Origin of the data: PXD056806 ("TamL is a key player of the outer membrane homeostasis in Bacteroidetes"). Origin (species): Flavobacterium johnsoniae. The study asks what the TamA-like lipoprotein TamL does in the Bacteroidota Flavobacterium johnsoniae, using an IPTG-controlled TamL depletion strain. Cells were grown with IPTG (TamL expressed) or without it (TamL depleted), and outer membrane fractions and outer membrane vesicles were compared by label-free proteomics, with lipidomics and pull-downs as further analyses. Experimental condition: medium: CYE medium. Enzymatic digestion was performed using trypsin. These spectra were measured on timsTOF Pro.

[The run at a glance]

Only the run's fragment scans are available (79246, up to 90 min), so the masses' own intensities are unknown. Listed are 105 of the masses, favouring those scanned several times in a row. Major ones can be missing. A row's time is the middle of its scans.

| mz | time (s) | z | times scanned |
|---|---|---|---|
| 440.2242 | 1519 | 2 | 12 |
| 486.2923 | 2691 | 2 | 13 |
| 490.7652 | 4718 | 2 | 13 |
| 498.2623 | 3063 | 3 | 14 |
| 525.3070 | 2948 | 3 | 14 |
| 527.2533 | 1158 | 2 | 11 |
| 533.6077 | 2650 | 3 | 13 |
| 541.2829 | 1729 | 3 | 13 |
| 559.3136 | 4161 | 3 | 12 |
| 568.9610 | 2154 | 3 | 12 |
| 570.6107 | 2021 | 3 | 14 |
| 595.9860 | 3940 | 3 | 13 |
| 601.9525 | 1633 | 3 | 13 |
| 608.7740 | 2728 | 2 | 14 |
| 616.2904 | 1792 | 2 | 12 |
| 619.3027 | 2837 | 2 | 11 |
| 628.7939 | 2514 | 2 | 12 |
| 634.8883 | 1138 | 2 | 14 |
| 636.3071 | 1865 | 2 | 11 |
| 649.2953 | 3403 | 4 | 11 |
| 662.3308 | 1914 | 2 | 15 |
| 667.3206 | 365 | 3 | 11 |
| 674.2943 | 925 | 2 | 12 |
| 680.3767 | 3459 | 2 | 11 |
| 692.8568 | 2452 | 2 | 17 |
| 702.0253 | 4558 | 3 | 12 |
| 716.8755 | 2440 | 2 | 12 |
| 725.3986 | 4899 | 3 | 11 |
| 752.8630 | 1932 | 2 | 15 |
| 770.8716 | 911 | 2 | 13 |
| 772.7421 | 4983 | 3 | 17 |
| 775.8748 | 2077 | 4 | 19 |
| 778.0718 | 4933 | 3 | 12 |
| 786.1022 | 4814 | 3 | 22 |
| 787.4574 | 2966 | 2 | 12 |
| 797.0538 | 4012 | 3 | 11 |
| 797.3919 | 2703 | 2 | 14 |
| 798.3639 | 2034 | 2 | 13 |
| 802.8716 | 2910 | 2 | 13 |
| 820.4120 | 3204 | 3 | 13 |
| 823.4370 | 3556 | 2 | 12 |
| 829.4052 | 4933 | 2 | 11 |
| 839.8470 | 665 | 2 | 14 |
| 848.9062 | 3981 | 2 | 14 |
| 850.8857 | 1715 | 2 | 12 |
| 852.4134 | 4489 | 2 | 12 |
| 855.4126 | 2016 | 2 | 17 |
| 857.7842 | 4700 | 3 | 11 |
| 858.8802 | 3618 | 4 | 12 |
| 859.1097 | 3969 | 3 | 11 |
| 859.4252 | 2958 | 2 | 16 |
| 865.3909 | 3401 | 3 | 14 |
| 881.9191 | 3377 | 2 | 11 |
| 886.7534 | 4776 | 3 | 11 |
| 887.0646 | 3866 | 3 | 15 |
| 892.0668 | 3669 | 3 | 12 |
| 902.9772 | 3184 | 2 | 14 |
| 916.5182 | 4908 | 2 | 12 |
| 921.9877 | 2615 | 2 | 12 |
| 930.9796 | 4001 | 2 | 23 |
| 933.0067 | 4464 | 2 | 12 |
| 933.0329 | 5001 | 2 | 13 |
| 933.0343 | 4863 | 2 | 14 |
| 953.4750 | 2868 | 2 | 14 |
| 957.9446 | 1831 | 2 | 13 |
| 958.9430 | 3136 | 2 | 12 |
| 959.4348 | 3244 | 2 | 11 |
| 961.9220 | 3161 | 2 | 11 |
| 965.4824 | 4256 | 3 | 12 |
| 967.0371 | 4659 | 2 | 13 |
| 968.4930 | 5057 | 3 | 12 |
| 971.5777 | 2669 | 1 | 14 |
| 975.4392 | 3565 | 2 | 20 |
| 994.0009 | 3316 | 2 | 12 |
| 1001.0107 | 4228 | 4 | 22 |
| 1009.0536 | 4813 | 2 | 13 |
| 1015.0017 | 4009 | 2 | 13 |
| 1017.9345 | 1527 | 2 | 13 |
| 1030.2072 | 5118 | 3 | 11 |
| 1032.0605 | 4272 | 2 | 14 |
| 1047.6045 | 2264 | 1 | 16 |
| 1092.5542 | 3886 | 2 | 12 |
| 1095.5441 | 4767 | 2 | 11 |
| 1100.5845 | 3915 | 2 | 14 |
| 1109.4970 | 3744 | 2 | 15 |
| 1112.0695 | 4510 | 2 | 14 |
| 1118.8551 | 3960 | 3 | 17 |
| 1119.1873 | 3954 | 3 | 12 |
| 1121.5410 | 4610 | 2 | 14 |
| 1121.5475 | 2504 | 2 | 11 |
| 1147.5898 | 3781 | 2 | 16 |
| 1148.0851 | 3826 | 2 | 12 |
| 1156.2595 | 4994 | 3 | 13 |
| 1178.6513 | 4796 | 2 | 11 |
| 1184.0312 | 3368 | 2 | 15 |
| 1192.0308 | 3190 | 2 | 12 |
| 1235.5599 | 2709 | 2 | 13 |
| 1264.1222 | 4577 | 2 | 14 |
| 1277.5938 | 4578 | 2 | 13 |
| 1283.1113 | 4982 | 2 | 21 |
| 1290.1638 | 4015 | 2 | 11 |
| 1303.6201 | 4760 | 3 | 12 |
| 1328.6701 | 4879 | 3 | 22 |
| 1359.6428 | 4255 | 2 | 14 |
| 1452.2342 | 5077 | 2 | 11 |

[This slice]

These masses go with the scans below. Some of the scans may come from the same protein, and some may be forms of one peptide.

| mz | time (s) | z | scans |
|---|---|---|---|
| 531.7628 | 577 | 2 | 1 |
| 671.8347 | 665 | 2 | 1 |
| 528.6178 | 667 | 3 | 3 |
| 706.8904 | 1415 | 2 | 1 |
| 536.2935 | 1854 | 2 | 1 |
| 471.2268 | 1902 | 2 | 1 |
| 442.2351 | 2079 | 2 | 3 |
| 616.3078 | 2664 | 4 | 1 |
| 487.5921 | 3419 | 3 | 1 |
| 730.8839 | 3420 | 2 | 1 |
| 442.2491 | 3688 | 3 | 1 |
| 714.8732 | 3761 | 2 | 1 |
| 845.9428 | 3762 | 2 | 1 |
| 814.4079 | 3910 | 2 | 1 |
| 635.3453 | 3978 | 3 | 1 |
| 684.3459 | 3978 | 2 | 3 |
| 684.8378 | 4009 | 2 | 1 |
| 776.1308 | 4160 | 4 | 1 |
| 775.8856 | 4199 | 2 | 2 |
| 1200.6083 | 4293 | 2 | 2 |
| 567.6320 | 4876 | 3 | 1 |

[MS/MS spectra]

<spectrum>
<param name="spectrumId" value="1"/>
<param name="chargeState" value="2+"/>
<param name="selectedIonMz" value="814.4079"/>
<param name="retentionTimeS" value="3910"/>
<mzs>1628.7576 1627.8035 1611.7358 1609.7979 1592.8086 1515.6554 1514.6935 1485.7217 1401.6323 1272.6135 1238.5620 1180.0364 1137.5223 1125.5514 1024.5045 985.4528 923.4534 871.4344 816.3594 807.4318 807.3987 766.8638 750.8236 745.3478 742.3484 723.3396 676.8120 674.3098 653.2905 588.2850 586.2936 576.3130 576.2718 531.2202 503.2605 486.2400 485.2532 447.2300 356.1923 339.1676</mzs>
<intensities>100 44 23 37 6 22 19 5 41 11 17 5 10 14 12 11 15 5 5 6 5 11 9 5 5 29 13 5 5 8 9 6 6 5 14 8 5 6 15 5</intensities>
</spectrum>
Fragment ions: 447.2300 = y_4 | 576.2718 = y_5 | 723.3396 = y_6 | 923.4534 = y_8 | 1024.5045 = y_9 | 1125.5514 = y_10 | 1272.6135 = y_11 | 356.1923 = b_3 | 503.2605 = b_4 | 339.1676 = b_3-17 | 485.2532 = b_4-18 | 586.2936 = b_5-18 | 1627.8035 = parent
Best match: QINFTTTVFESQGR
Posterior probability: 99%
From: RemB (remB, A5FJC9)

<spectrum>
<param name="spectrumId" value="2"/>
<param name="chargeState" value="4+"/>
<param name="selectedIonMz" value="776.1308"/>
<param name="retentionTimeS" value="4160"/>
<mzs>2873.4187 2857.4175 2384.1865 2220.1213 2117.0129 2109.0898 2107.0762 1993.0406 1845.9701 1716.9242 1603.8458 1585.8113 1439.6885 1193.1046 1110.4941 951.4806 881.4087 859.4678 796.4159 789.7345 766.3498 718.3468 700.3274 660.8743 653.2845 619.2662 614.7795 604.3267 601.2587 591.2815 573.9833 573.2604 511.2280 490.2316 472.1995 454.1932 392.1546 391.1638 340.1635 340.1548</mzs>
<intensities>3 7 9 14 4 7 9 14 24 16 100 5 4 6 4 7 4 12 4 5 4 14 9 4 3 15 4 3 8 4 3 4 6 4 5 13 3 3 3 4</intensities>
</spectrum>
Fragment ions: 951.4806 = y_8 | 604.3267 = y_10^2+ | 660.8743 = y_11^2+ | 1603.8458 = y_14 | 1716.9242 = y_15 | 1845.9701 = y_16 | 1993.0406 = y_17 | 2107.0762 = y_18 | 2384.1865 = y_20 | 2873.4187 = y_24 | 472.1995 = b_4 | 619.2662 = b_5 | 718.3468 = b_6 | 881.4087 = b_7 | 1585.8113 = y_14-18 | 340.1548 = b_3-17 | 454.1932 = b_4-18 | 601.2587 = b_5-18 | 700.3274 = b_6-18 | 591.2815 = a_5 | 391.1638 = int QDF | 392.1546 = int YNN | 490.2316 = int VQDF
Best match: EVQDFVYNNFEIPADLKQNNYKGEVK
Posterior probability: 99%
From: RemB (remB, A5FJC9)

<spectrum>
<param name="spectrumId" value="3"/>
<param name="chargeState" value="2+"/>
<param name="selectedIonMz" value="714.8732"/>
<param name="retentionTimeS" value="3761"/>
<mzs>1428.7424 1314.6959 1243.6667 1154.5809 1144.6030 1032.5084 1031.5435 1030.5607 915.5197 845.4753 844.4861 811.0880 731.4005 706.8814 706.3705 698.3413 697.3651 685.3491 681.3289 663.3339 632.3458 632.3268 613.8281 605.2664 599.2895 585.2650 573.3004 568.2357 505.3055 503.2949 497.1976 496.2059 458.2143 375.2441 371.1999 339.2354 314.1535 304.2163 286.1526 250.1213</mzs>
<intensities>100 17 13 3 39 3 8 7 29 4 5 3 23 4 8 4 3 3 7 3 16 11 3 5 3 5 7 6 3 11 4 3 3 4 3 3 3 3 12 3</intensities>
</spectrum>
Fragment ions: 503.2949 = y_4 | 632.3268 = y_5 | 731.4005 = y_6 | 844.4861 = y_7 | 915.5197 = y_8 | 1030.5607 = y_9 | 1144.6030 = y_10 | 1243.6667 = y_11 | 1314.6959 = y_12 | 585.2650 = b_6 | 698.3413 = b_7 | 613.8281 = y_11-17^2+ | 496.2059 = b_5-18 | 497.1976 = b_5-17 | 568.2357 = b_6-17 | 681.3289 = b_7-17 | 706.3705 = parent-17^2+ | 1428.7424 = parent
Best match: NAVNDALVEEAKR
Posterior probability: 99%
From: RemB (remB, A5FJC9)

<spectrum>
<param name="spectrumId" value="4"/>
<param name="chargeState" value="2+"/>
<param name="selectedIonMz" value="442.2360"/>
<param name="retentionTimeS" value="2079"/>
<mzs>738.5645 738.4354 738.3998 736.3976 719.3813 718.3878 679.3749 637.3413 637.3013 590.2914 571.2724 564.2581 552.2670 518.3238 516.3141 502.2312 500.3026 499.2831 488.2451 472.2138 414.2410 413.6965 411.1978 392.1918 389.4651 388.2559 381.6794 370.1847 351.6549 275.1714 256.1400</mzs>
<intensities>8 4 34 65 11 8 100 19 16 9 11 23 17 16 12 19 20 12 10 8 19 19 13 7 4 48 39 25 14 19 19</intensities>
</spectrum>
Fragment ions: 275.1714 = y_3 | 388.2559 = y_4 | 516.3141 = y_5 | 679.3749 = y_6 | 736.3976 = y_7 | 499.2831 = y_5-17
Best match: FGYQLGAK
Posterior probability: 99%
From: RemB (remB, A5FJC9)

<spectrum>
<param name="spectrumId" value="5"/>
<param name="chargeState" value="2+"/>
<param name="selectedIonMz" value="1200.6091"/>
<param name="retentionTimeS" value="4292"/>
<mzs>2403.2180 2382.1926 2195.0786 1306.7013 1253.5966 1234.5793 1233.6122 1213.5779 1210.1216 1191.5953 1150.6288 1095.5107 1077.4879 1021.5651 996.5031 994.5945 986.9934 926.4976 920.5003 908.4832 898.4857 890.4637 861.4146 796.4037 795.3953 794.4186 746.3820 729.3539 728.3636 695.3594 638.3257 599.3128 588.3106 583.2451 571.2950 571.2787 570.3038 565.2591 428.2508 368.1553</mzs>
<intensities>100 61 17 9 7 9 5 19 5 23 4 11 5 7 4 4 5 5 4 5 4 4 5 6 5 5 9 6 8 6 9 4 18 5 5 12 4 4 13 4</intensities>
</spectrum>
Fragment ions: no assignments
Best match: unidentified

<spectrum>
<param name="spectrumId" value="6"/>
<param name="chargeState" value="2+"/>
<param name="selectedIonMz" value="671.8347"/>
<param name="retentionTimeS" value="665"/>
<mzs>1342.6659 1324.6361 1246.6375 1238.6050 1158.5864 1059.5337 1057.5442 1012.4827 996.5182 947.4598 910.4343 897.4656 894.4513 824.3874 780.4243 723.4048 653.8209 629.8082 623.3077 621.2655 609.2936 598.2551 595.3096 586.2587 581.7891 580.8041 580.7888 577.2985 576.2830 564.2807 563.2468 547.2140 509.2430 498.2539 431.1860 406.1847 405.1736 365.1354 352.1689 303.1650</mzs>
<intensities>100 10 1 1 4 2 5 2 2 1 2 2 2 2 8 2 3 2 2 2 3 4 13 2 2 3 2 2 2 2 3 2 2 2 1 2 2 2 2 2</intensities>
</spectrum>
Fragment ions: 498.2539 = y_4 | 595.3096 = y_5 | 723.4048 = y_6 | 780.4243 = y_7 | 894.4513 = y_8 | 1057.5442 = y_9 | 1158.5864 = y_10 | 623.3077 = y_11^2+ | 563.2468 = b_5 | 577.2985 = y_5-18 | 431.1860 = b_4-18 | 1342.6659 = parent
Best match: PSTYNGKPTYSK
Posterior probability: 99%
From: RemB (remB, A5FJC9)

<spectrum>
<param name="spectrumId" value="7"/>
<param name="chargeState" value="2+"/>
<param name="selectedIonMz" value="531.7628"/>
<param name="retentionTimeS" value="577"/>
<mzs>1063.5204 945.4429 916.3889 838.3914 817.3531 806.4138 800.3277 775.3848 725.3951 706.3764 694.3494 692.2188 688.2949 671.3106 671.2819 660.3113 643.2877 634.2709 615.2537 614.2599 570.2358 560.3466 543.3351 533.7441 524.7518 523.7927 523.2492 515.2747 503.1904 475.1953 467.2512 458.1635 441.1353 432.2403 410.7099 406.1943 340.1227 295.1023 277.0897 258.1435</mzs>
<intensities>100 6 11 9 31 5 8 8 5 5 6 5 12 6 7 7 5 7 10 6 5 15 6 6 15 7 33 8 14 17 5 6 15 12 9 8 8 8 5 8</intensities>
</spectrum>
Fragment ions: 432.2403 = y_4 | 560.3466 = y_5 | 340.1227 = b_3 | 503.1904 = b_4 | 688.2949 = b_6 | 817.3531 = b_7 | 706.3764 = y_6-17 | 410.7099 = y_7-17^2+ | 467.2512 = y_8-18^2+ | 614.2599 = b_5-17 | 671.2819 = b_6-17 | 800.3277 = b_7-17 | 475.1953 = a_4 | 660.3113 = a_6 | 523.2492 = parent-17^2+
Best match: [-17.0265]-QNNYKGEVK
Posterior probability: 99%
From: RemB (remB, A5FJC9)

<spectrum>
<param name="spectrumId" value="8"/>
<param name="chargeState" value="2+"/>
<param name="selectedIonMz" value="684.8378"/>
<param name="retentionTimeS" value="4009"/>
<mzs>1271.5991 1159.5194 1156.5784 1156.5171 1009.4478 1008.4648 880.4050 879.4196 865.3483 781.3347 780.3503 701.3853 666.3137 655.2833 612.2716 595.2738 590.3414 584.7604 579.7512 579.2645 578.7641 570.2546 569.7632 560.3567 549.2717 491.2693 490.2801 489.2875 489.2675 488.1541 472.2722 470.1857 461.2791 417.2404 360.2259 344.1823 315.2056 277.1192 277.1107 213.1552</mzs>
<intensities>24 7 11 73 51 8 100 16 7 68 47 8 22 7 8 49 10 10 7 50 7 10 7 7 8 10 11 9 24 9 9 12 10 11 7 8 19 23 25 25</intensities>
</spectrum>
Fragment ions: 595.2738 = y_5 | 666.3137 = y_6 | 781.3347 = y_7 | 880.4050 = y_8 | 1009.4478 = y_9 | 1156.5171 = y_10 | 578.7641 = y_10^2+ | 360.2259 = b_3 | 489.2675 = b_4 | 569.7632 = y_10-18^2+ | 570.2546 = y_10-17^2+ | 461.2791 = a_4 | 277.1192 = int FE
Best match: VLFEVDAN[+0.9840]GEFK
Posterior probability: 90%
From: RemB (remB, A5FJC9)

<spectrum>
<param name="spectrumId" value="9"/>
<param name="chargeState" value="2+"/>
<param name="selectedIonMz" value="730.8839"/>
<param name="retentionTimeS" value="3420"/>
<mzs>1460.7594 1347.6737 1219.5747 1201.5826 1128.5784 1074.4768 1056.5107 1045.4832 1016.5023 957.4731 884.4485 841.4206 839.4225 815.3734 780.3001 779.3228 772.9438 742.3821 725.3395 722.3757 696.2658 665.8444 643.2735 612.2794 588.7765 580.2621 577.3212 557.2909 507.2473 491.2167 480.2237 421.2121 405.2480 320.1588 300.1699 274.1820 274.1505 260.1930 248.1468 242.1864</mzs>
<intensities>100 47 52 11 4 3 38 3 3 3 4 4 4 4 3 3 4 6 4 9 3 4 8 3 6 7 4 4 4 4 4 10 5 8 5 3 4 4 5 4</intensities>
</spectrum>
Fragment ions: 260.1930 = y_2 | 577.3212 = y_4 | 841.4206 = y_6 | 421.2121 = y_6^2+ | 1056.5107 = y_8 | 1219.5747 = y_9 | 1347.6737 = y_10 | 242.1864 = b_2 | 405.2480 = b_3 | 884.4485 = b_7 | 1201.5826 = b_9 | 722.3757 = parent-17^2+ | 1460.7594 = parent | 300.1699 = int WL
Best match: IKYTNTYMWLK
Posterior probability: 99%
From: RemB (remB, A5FJC9)

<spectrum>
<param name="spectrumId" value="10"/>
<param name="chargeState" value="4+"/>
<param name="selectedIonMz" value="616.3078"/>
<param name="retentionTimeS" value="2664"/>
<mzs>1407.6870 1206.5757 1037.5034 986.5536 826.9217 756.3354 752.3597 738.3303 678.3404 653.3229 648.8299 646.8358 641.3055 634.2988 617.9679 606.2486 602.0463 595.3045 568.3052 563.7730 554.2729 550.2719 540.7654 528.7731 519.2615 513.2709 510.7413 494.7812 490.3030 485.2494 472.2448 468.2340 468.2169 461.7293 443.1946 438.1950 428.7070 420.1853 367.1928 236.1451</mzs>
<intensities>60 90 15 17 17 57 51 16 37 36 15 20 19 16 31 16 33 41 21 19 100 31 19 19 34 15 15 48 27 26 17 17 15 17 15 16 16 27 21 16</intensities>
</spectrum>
Fragment ions: no assignments
Best match: none found

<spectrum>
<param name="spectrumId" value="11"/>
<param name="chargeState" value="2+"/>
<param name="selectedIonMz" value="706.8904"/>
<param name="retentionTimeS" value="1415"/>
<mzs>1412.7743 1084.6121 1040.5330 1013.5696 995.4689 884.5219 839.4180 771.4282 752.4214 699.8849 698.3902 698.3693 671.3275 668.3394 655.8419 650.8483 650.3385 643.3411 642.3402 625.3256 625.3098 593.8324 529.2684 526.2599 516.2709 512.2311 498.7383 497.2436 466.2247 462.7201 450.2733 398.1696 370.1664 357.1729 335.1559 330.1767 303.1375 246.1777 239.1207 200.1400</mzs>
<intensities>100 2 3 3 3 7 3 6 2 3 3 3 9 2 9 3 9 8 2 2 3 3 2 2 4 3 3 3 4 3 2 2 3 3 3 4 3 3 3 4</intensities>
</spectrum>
Fragment ions: 246.1777 = y_2 | 643.3411 = y_6 | 771.4282 = y_7 | 884.5219 = y_8 | 1013.5696 = y_9 | 1084.6121 = y_10 | 650.3385 = y_12^2+ | 529.2684 = b_5 | 642.3402 = b_6 | 512.2311 = b_5-17 | 625.3256 = b_6-17 | 752.4214 = b_7-18 | 200.1400 = a_2 | 698.3693 = parent-17^2+ | 1412.7743 = parent | 398.1696 = int PNGE
Best match: LNTAEIKPNGEVK
Posterior probability: 99%
From: Candidate beta-glycosidase Glycoside hydrolase family 3 (Fjoh_2042, A5FI94)

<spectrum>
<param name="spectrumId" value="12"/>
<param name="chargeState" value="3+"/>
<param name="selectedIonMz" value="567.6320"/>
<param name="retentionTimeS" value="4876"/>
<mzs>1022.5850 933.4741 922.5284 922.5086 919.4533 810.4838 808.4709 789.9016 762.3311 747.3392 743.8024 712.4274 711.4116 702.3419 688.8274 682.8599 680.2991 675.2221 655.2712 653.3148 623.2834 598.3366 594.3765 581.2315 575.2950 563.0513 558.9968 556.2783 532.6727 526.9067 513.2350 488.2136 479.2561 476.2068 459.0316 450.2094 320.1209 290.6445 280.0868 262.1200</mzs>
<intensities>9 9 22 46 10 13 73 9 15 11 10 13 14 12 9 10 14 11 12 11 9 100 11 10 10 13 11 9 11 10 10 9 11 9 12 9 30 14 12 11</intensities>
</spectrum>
Fragment ions: 598.3366 = y_4 | 711.4116 = y_5 | 808.4709 = y_6 | 922.5086 = y_7 | 320.1209 = b_3 | 680.2991 = b_6 | 682.8599 = y_11-17^2+ | 762.3311 = b_7-17
Best match: GFDVNFVNPIIFYR
Posterior probability: 90%
From: RemB (remB, A5FJC9)

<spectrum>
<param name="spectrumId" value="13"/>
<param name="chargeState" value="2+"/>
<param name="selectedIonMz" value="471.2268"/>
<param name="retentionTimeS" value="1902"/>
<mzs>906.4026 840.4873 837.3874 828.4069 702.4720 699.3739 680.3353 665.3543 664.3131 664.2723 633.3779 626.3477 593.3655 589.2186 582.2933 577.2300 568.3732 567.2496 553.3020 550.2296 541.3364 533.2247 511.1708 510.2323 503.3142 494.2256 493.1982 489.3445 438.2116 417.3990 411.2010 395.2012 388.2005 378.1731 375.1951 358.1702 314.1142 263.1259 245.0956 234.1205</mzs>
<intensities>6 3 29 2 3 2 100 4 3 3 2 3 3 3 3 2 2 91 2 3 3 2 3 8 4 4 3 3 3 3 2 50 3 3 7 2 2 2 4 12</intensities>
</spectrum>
Fragment ions: 395.2012 = y_3 | 510.2323 = y_4 | 567.2496 = y_5 | 680.3353 = y_6 | 378.1731 = y_3-17 | 493.1982 = y_4-17 | 550.2296 = y_5-17 | 245.0956 = b_2-17 | 358.1702 = b_3-17 | 234.1205 = a_2
Best match: NFIGDGYR
Posterior probability: 99%
From: RemB (remB, A5FJC9)

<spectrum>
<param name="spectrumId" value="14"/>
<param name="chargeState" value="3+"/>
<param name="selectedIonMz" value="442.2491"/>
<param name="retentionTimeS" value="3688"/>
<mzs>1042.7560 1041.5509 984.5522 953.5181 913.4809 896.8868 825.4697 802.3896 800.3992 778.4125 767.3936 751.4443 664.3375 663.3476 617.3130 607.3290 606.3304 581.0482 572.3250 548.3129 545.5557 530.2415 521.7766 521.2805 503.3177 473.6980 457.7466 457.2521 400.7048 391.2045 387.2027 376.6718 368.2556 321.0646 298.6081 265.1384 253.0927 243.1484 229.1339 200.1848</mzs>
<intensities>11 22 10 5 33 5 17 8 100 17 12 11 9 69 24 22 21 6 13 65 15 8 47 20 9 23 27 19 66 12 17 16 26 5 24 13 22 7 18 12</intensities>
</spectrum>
Fragment ions: 548.3129 = y_4 | 663.3476 = y_5 | 800.3992 = y_6 | 400.7048 = y_6^2+ | 913.4809 = y_7 | 457.2521 = y_7^2+ | 1041.5509 = y_9 | 521.2805 = y_9^2+ | 606.3304 = y_11^2+ | 253.0927 = int HD
Best match: LGIGAIHDLYPR
Posterior probability: 99%
From: Candidate beta-glycosidase Glycoside hydrolase family 3 (Fjoh_2042, A5FI94)

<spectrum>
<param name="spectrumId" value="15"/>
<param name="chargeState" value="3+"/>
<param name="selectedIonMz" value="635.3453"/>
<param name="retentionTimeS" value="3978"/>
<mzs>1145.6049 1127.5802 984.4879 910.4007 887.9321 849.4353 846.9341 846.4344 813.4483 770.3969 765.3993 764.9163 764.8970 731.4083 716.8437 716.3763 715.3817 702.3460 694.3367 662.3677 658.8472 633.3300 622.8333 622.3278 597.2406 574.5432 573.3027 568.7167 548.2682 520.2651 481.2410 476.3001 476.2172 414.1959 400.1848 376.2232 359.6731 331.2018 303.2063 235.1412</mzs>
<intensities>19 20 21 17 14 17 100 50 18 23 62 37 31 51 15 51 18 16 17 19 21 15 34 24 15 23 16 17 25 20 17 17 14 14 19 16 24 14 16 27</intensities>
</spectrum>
Fragment ions: 731.4083 = y_6 | 1145.6049 = y_10 | 573.3027 = y_10^2+ | 622.8333 = y_11^2+ | 715.3817 = y_13^2+ | 764.8970 = y_14^2+ | 846.4344 = y_15^2+ | 376.2232 = b_3 | 1127.5802 = y_10-18 | 400.1848 = int NAVN[+0.9840] | 846.9341 = y_15^2+ isotope
Best match: VIYVNAVN[+0.9840]DALVEEAKR
Posterior probability: 75%
From: RemB (remB, A5FJC9), if the peptide is right

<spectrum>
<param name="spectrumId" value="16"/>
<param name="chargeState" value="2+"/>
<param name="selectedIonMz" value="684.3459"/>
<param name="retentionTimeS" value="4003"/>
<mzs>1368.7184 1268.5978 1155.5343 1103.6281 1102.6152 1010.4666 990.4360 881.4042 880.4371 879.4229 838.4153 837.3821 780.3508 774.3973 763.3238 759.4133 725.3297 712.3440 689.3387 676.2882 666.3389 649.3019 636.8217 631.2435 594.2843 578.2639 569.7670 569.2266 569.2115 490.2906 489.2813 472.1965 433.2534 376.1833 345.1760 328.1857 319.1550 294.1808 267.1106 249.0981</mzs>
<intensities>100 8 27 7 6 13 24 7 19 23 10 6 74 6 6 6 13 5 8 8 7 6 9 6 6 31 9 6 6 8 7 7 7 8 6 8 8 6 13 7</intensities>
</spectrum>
Relative to scan 8, the neutral mass is about 0.98 Da lighter. Moved by the same mass, divided by the ion's charge: that scan's y_5 to 594.2843, y_7 to 780.3508, y_8 to 879.4229, y_10 to 1155.5343, y_10^2+ to 578.2639.
Fragment ions: 294.1808 = y_2 | 594.2843 = y_5 | 780.3508 = y_7 | 879.4229 = y_8 | 1155.5343 = y_10 | 578.2639 = y_10^2+ | 1268.5978 = y_11 | 774.3973 = b_7 | 763.3238 = y_7-17 | 990.4360 = y_9-18 | 569.7670 = y_10-17^2+ | 376.1833 = int FEV
Best match: VLFEVDANGEFK
Posterior probability: 99%
From: RemB (remB, A5FJC9)

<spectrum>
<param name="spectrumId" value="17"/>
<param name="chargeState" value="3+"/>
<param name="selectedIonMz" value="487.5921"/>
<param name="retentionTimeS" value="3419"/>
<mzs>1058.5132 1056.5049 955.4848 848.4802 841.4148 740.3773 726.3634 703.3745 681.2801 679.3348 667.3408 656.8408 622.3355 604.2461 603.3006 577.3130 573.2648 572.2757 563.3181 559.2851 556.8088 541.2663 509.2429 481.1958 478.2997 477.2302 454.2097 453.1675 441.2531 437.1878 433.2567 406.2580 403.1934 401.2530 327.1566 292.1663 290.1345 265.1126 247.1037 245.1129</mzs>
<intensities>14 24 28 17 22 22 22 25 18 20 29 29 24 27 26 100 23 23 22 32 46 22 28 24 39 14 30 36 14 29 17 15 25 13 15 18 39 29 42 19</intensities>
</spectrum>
The same neutral mass as scan 9, in a different charge state and at about the same time. Recurring here: that scan's y_4, y_6 and y_8.
Fragment ions: 577.3130 = y_4 | 740.3773 = y_5 | 841.4148 = y_6 | 955.4848 = y_7 | 1056.5049 = y_8 | 603.3006 = b_5-17 | 703.3745 = b_6-18
Best match: IKYTNTYMWLK
Posterior probability: 99%
From: RemB (remB, A5FJC9)

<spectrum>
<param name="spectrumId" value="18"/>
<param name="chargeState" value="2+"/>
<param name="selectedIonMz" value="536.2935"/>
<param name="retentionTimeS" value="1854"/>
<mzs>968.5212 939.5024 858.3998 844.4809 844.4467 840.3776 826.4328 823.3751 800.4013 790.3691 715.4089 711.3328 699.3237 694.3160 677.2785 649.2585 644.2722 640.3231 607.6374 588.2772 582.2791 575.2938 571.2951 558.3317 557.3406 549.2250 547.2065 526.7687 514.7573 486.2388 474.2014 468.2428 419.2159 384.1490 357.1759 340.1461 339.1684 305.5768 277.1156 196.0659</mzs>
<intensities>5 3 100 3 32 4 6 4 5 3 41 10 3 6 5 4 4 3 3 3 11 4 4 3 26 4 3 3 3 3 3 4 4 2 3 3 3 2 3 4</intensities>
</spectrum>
Fragment ions: 557.3406 = y_5 | 715.4089 = y_7 | 844.4467 = y_8 | 357.1759 = b_3 | 826.4328 = y_8-18 | 339.1684 = b_3-18 | 340.1461 = b_3-17
Best match: NLEGTPALTR
Posterior probability: 90%
From: Candidate beta-glycosidase Glycoside hydrolase family 3 (Fjoh_2042, A5FI94)

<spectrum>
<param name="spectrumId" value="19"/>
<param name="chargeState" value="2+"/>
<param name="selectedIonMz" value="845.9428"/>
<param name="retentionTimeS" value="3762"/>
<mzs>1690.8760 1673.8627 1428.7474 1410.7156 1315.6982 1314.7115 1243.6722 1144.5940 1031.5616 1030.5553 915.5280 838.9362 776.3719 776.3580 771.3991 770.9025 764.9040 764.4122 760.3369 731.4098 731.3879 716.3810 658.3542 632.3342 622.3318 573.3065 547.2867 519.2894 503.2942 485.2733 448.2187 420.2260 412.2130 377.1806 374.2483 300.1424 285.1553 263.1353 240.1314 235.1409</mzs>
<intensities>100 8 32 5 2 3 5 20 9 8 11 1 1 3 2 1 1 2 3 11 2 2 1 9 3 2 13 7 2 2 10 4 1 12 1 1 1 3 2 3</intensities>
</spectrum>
Relative to scan 3, this peptide measures about 262.14 Da heavier. Recurring here: that scan's y_4, y_5, y_6, y_8, y_9, y_10, y_11 and y_12.
Fragment ions: 374.2483 = y_3 | 503.2942 = y_4 | 632.3342 = y_5 | 731.4098 = y_6 | 915.5280 = y_8 | 1030.5553 = y_9 | 1144.5940 = y_10 | 1243.6722 = y_11 | 622.3318 = y_11^2+ | 1314.7115 = y_12 | 1428.7474 = y_13 | 764.4122 = y_14^2+ | 263.1353 = b_2 | 377.1806 = b_3 | 448.2187 = b_4 | 547.2867 = b_5 | 776.3580 = b_7 | 1410.7156 = y_13-18 | 235.1409 = a_2 | 420.2260 = a_4 | 519.2894 = a_5 | 1690.8760 = parent | 285.1553 = int VNA | 1031.5616 = y_9 isotope
Best match: YVNAVNDALVEEAKR
Posterior probability: 99%
From: RemB (remB, A5FJC9)

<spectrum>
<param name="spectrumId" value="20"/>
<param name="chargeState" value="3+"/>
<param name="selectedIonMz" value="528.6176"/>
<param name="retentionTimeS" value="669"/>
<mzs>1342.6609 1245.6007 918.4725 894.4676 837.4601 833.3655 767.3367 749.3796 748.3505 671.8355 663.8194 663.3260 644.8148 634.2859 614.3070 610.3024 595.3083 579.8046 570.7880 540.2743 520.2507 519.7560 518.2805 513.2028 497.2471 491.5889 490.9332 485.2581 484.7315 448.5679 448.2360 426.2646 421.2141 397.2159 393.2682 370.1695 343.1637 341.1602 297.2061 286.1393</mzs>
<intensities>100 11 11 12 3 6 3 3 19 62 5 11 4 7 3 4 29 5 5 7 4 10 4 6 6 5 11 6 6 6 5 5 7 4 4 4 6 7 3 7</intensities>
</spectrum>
Fragment ions: 397.2159 = y_3 | 595.3083 = y_5 | 894.4676 = y_8 | 579.8046 = y_10^2+ | 1245.6007 = y_11 | 1342.6609 = y_12 | 671.8355 = y_12^2+ | 426.2646 = b_4 | 570.7880 = y_10-18^2+ | 614.3070 = y_11-18^2+ | 663.3260 = y_12-17^2+ | 286.1393 = int PST
Best match: IKPSTYNGKPTYSK
Posterior probability: 90%
From: RemB (remB, A5FJC9)

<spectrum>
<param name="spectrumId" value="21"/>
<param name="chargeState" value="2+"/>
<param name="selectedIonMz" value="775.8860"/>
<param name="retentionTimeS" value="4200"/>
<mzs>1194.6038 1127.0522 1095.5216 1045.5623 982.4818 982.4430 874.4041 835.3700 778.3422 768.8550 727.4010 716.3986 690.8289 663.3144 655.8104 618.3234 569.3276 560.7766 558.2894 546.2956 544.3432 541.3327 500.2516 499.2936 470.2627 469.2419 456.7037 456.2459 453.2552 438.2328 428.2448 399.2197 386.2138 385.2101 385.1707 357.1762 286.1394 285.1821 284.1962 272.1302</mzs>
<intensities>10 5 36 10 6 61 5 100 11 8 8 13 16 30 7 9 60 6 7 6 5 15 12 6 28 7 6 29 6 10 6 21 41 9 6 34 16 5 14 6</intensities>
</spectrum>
Fragment ions: 386.2138 = y_4 | 500.2516 = y_5 | 663.3144 = y_6 | 778.3422 = y_7 | 835.3700 = y_8 | 982.4430 = y_9 | 1095.5216 = y_10 | 1194.6038 = y_11 | 690.8289 = y_13^2+ | 357.1762 = b_4 | 456.2459 = b_5 | 569.3276 = b_6 | 716.3986 = b_7 | 272.1302 = y_3-17 | 438.2328 = b_5-18 | 541.3327 = a_6 | 286.1394 = int VAD | 385.2101 = int VADV | 399.2197 = int ADVL
Best match: AVADVLFGDYNPGGR
Posterior probability: 99%
From: Candidate beta-glycosidase Glycoside hydrolase family 3 (Fjoh_2042, A5FI94)

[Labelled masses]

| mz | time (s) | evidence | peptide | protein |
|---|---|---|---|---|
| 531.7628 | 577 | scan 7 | [-17.0265]-QNNYKGEVK | remB |
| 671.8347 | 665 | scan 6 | PSTYNGKPTYSK | remB |
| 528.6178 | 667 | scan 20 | IKPSTYNGKPTYSK | remB |
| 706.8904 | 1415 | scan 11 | LNTAEIKPNGEVK | Candidate beta-glycosidase Glycoside hydrolase family 3 (A5FI94) |
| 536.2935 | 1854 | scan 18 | NLEGTPALTR | Candidate beta-glycosidase Glycoside hydrolase family 3 (A5FI94) |
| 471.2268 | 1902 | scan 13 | NFIGDGYR | remB |
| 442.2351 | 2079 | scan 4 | FGYQLGAK | remB |
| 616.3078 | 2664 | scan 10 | no label | - |
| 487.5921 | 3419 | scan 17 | IKYTNTYMWLK | remB |
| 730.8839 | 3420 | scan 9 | IKYTNTYMWLK | remB |
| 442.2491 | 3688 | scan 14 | LGIGAIHDLYPR | Candidate beta-glycosidase Glycoside hydrolase family 3 (A5FI94) |
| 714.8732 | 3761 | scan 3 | NAVNDALVEEAKR | remB |
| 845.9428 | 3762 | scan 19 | YVNAVNDALVEEAKR | remB |
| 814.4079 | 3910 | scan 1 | QINFTTTVFESQGR | remB |
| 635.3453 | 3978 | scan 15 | VIYVNAVN[+0.9840]DALVEEAKR (uncertain) | remB, if the peptide is right |
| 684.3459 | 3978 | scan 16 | VLFEVDANGEFK | remB |
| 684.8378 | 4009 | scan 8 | VLFEVDAN[+0.9840]GEFK | remB |
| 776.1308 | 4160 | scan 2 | EVQDFVYNNFEIPADLKQNNYKGEVK | remB |
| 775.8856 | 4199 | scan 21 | AVADVLFGDYNPGGR | Candidate beta-glycosidase Glycoside hydrolase family 3 (A5FI94) |
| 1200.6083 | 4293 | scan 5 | no label | - |
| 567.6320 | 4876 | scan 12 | GFDVNFVNPIIFYR | remB |

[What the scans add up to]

- Scans 1, 2, 3, 4, 6, 7, 8, 9, 12, 13, 16, 17, 19 and 20: 12 peptides of RemB (remB, A5FJC9). These scans cover residues 52-89, 92-106, 114-127, 292-305, 367-374, 397-407, 454-467 and 521-528 of its 702 residues. Scan 15 may belong here too.
- Scans 11, 14, 18 and 21: 4 peptides of Candidate beta-glycosidase Glycoside hydrolase family 3 (Fjoh_2042, A5FI94). These scans cover residues 84-95, 507-516, 711-725 and 778-790 of its 886 residues.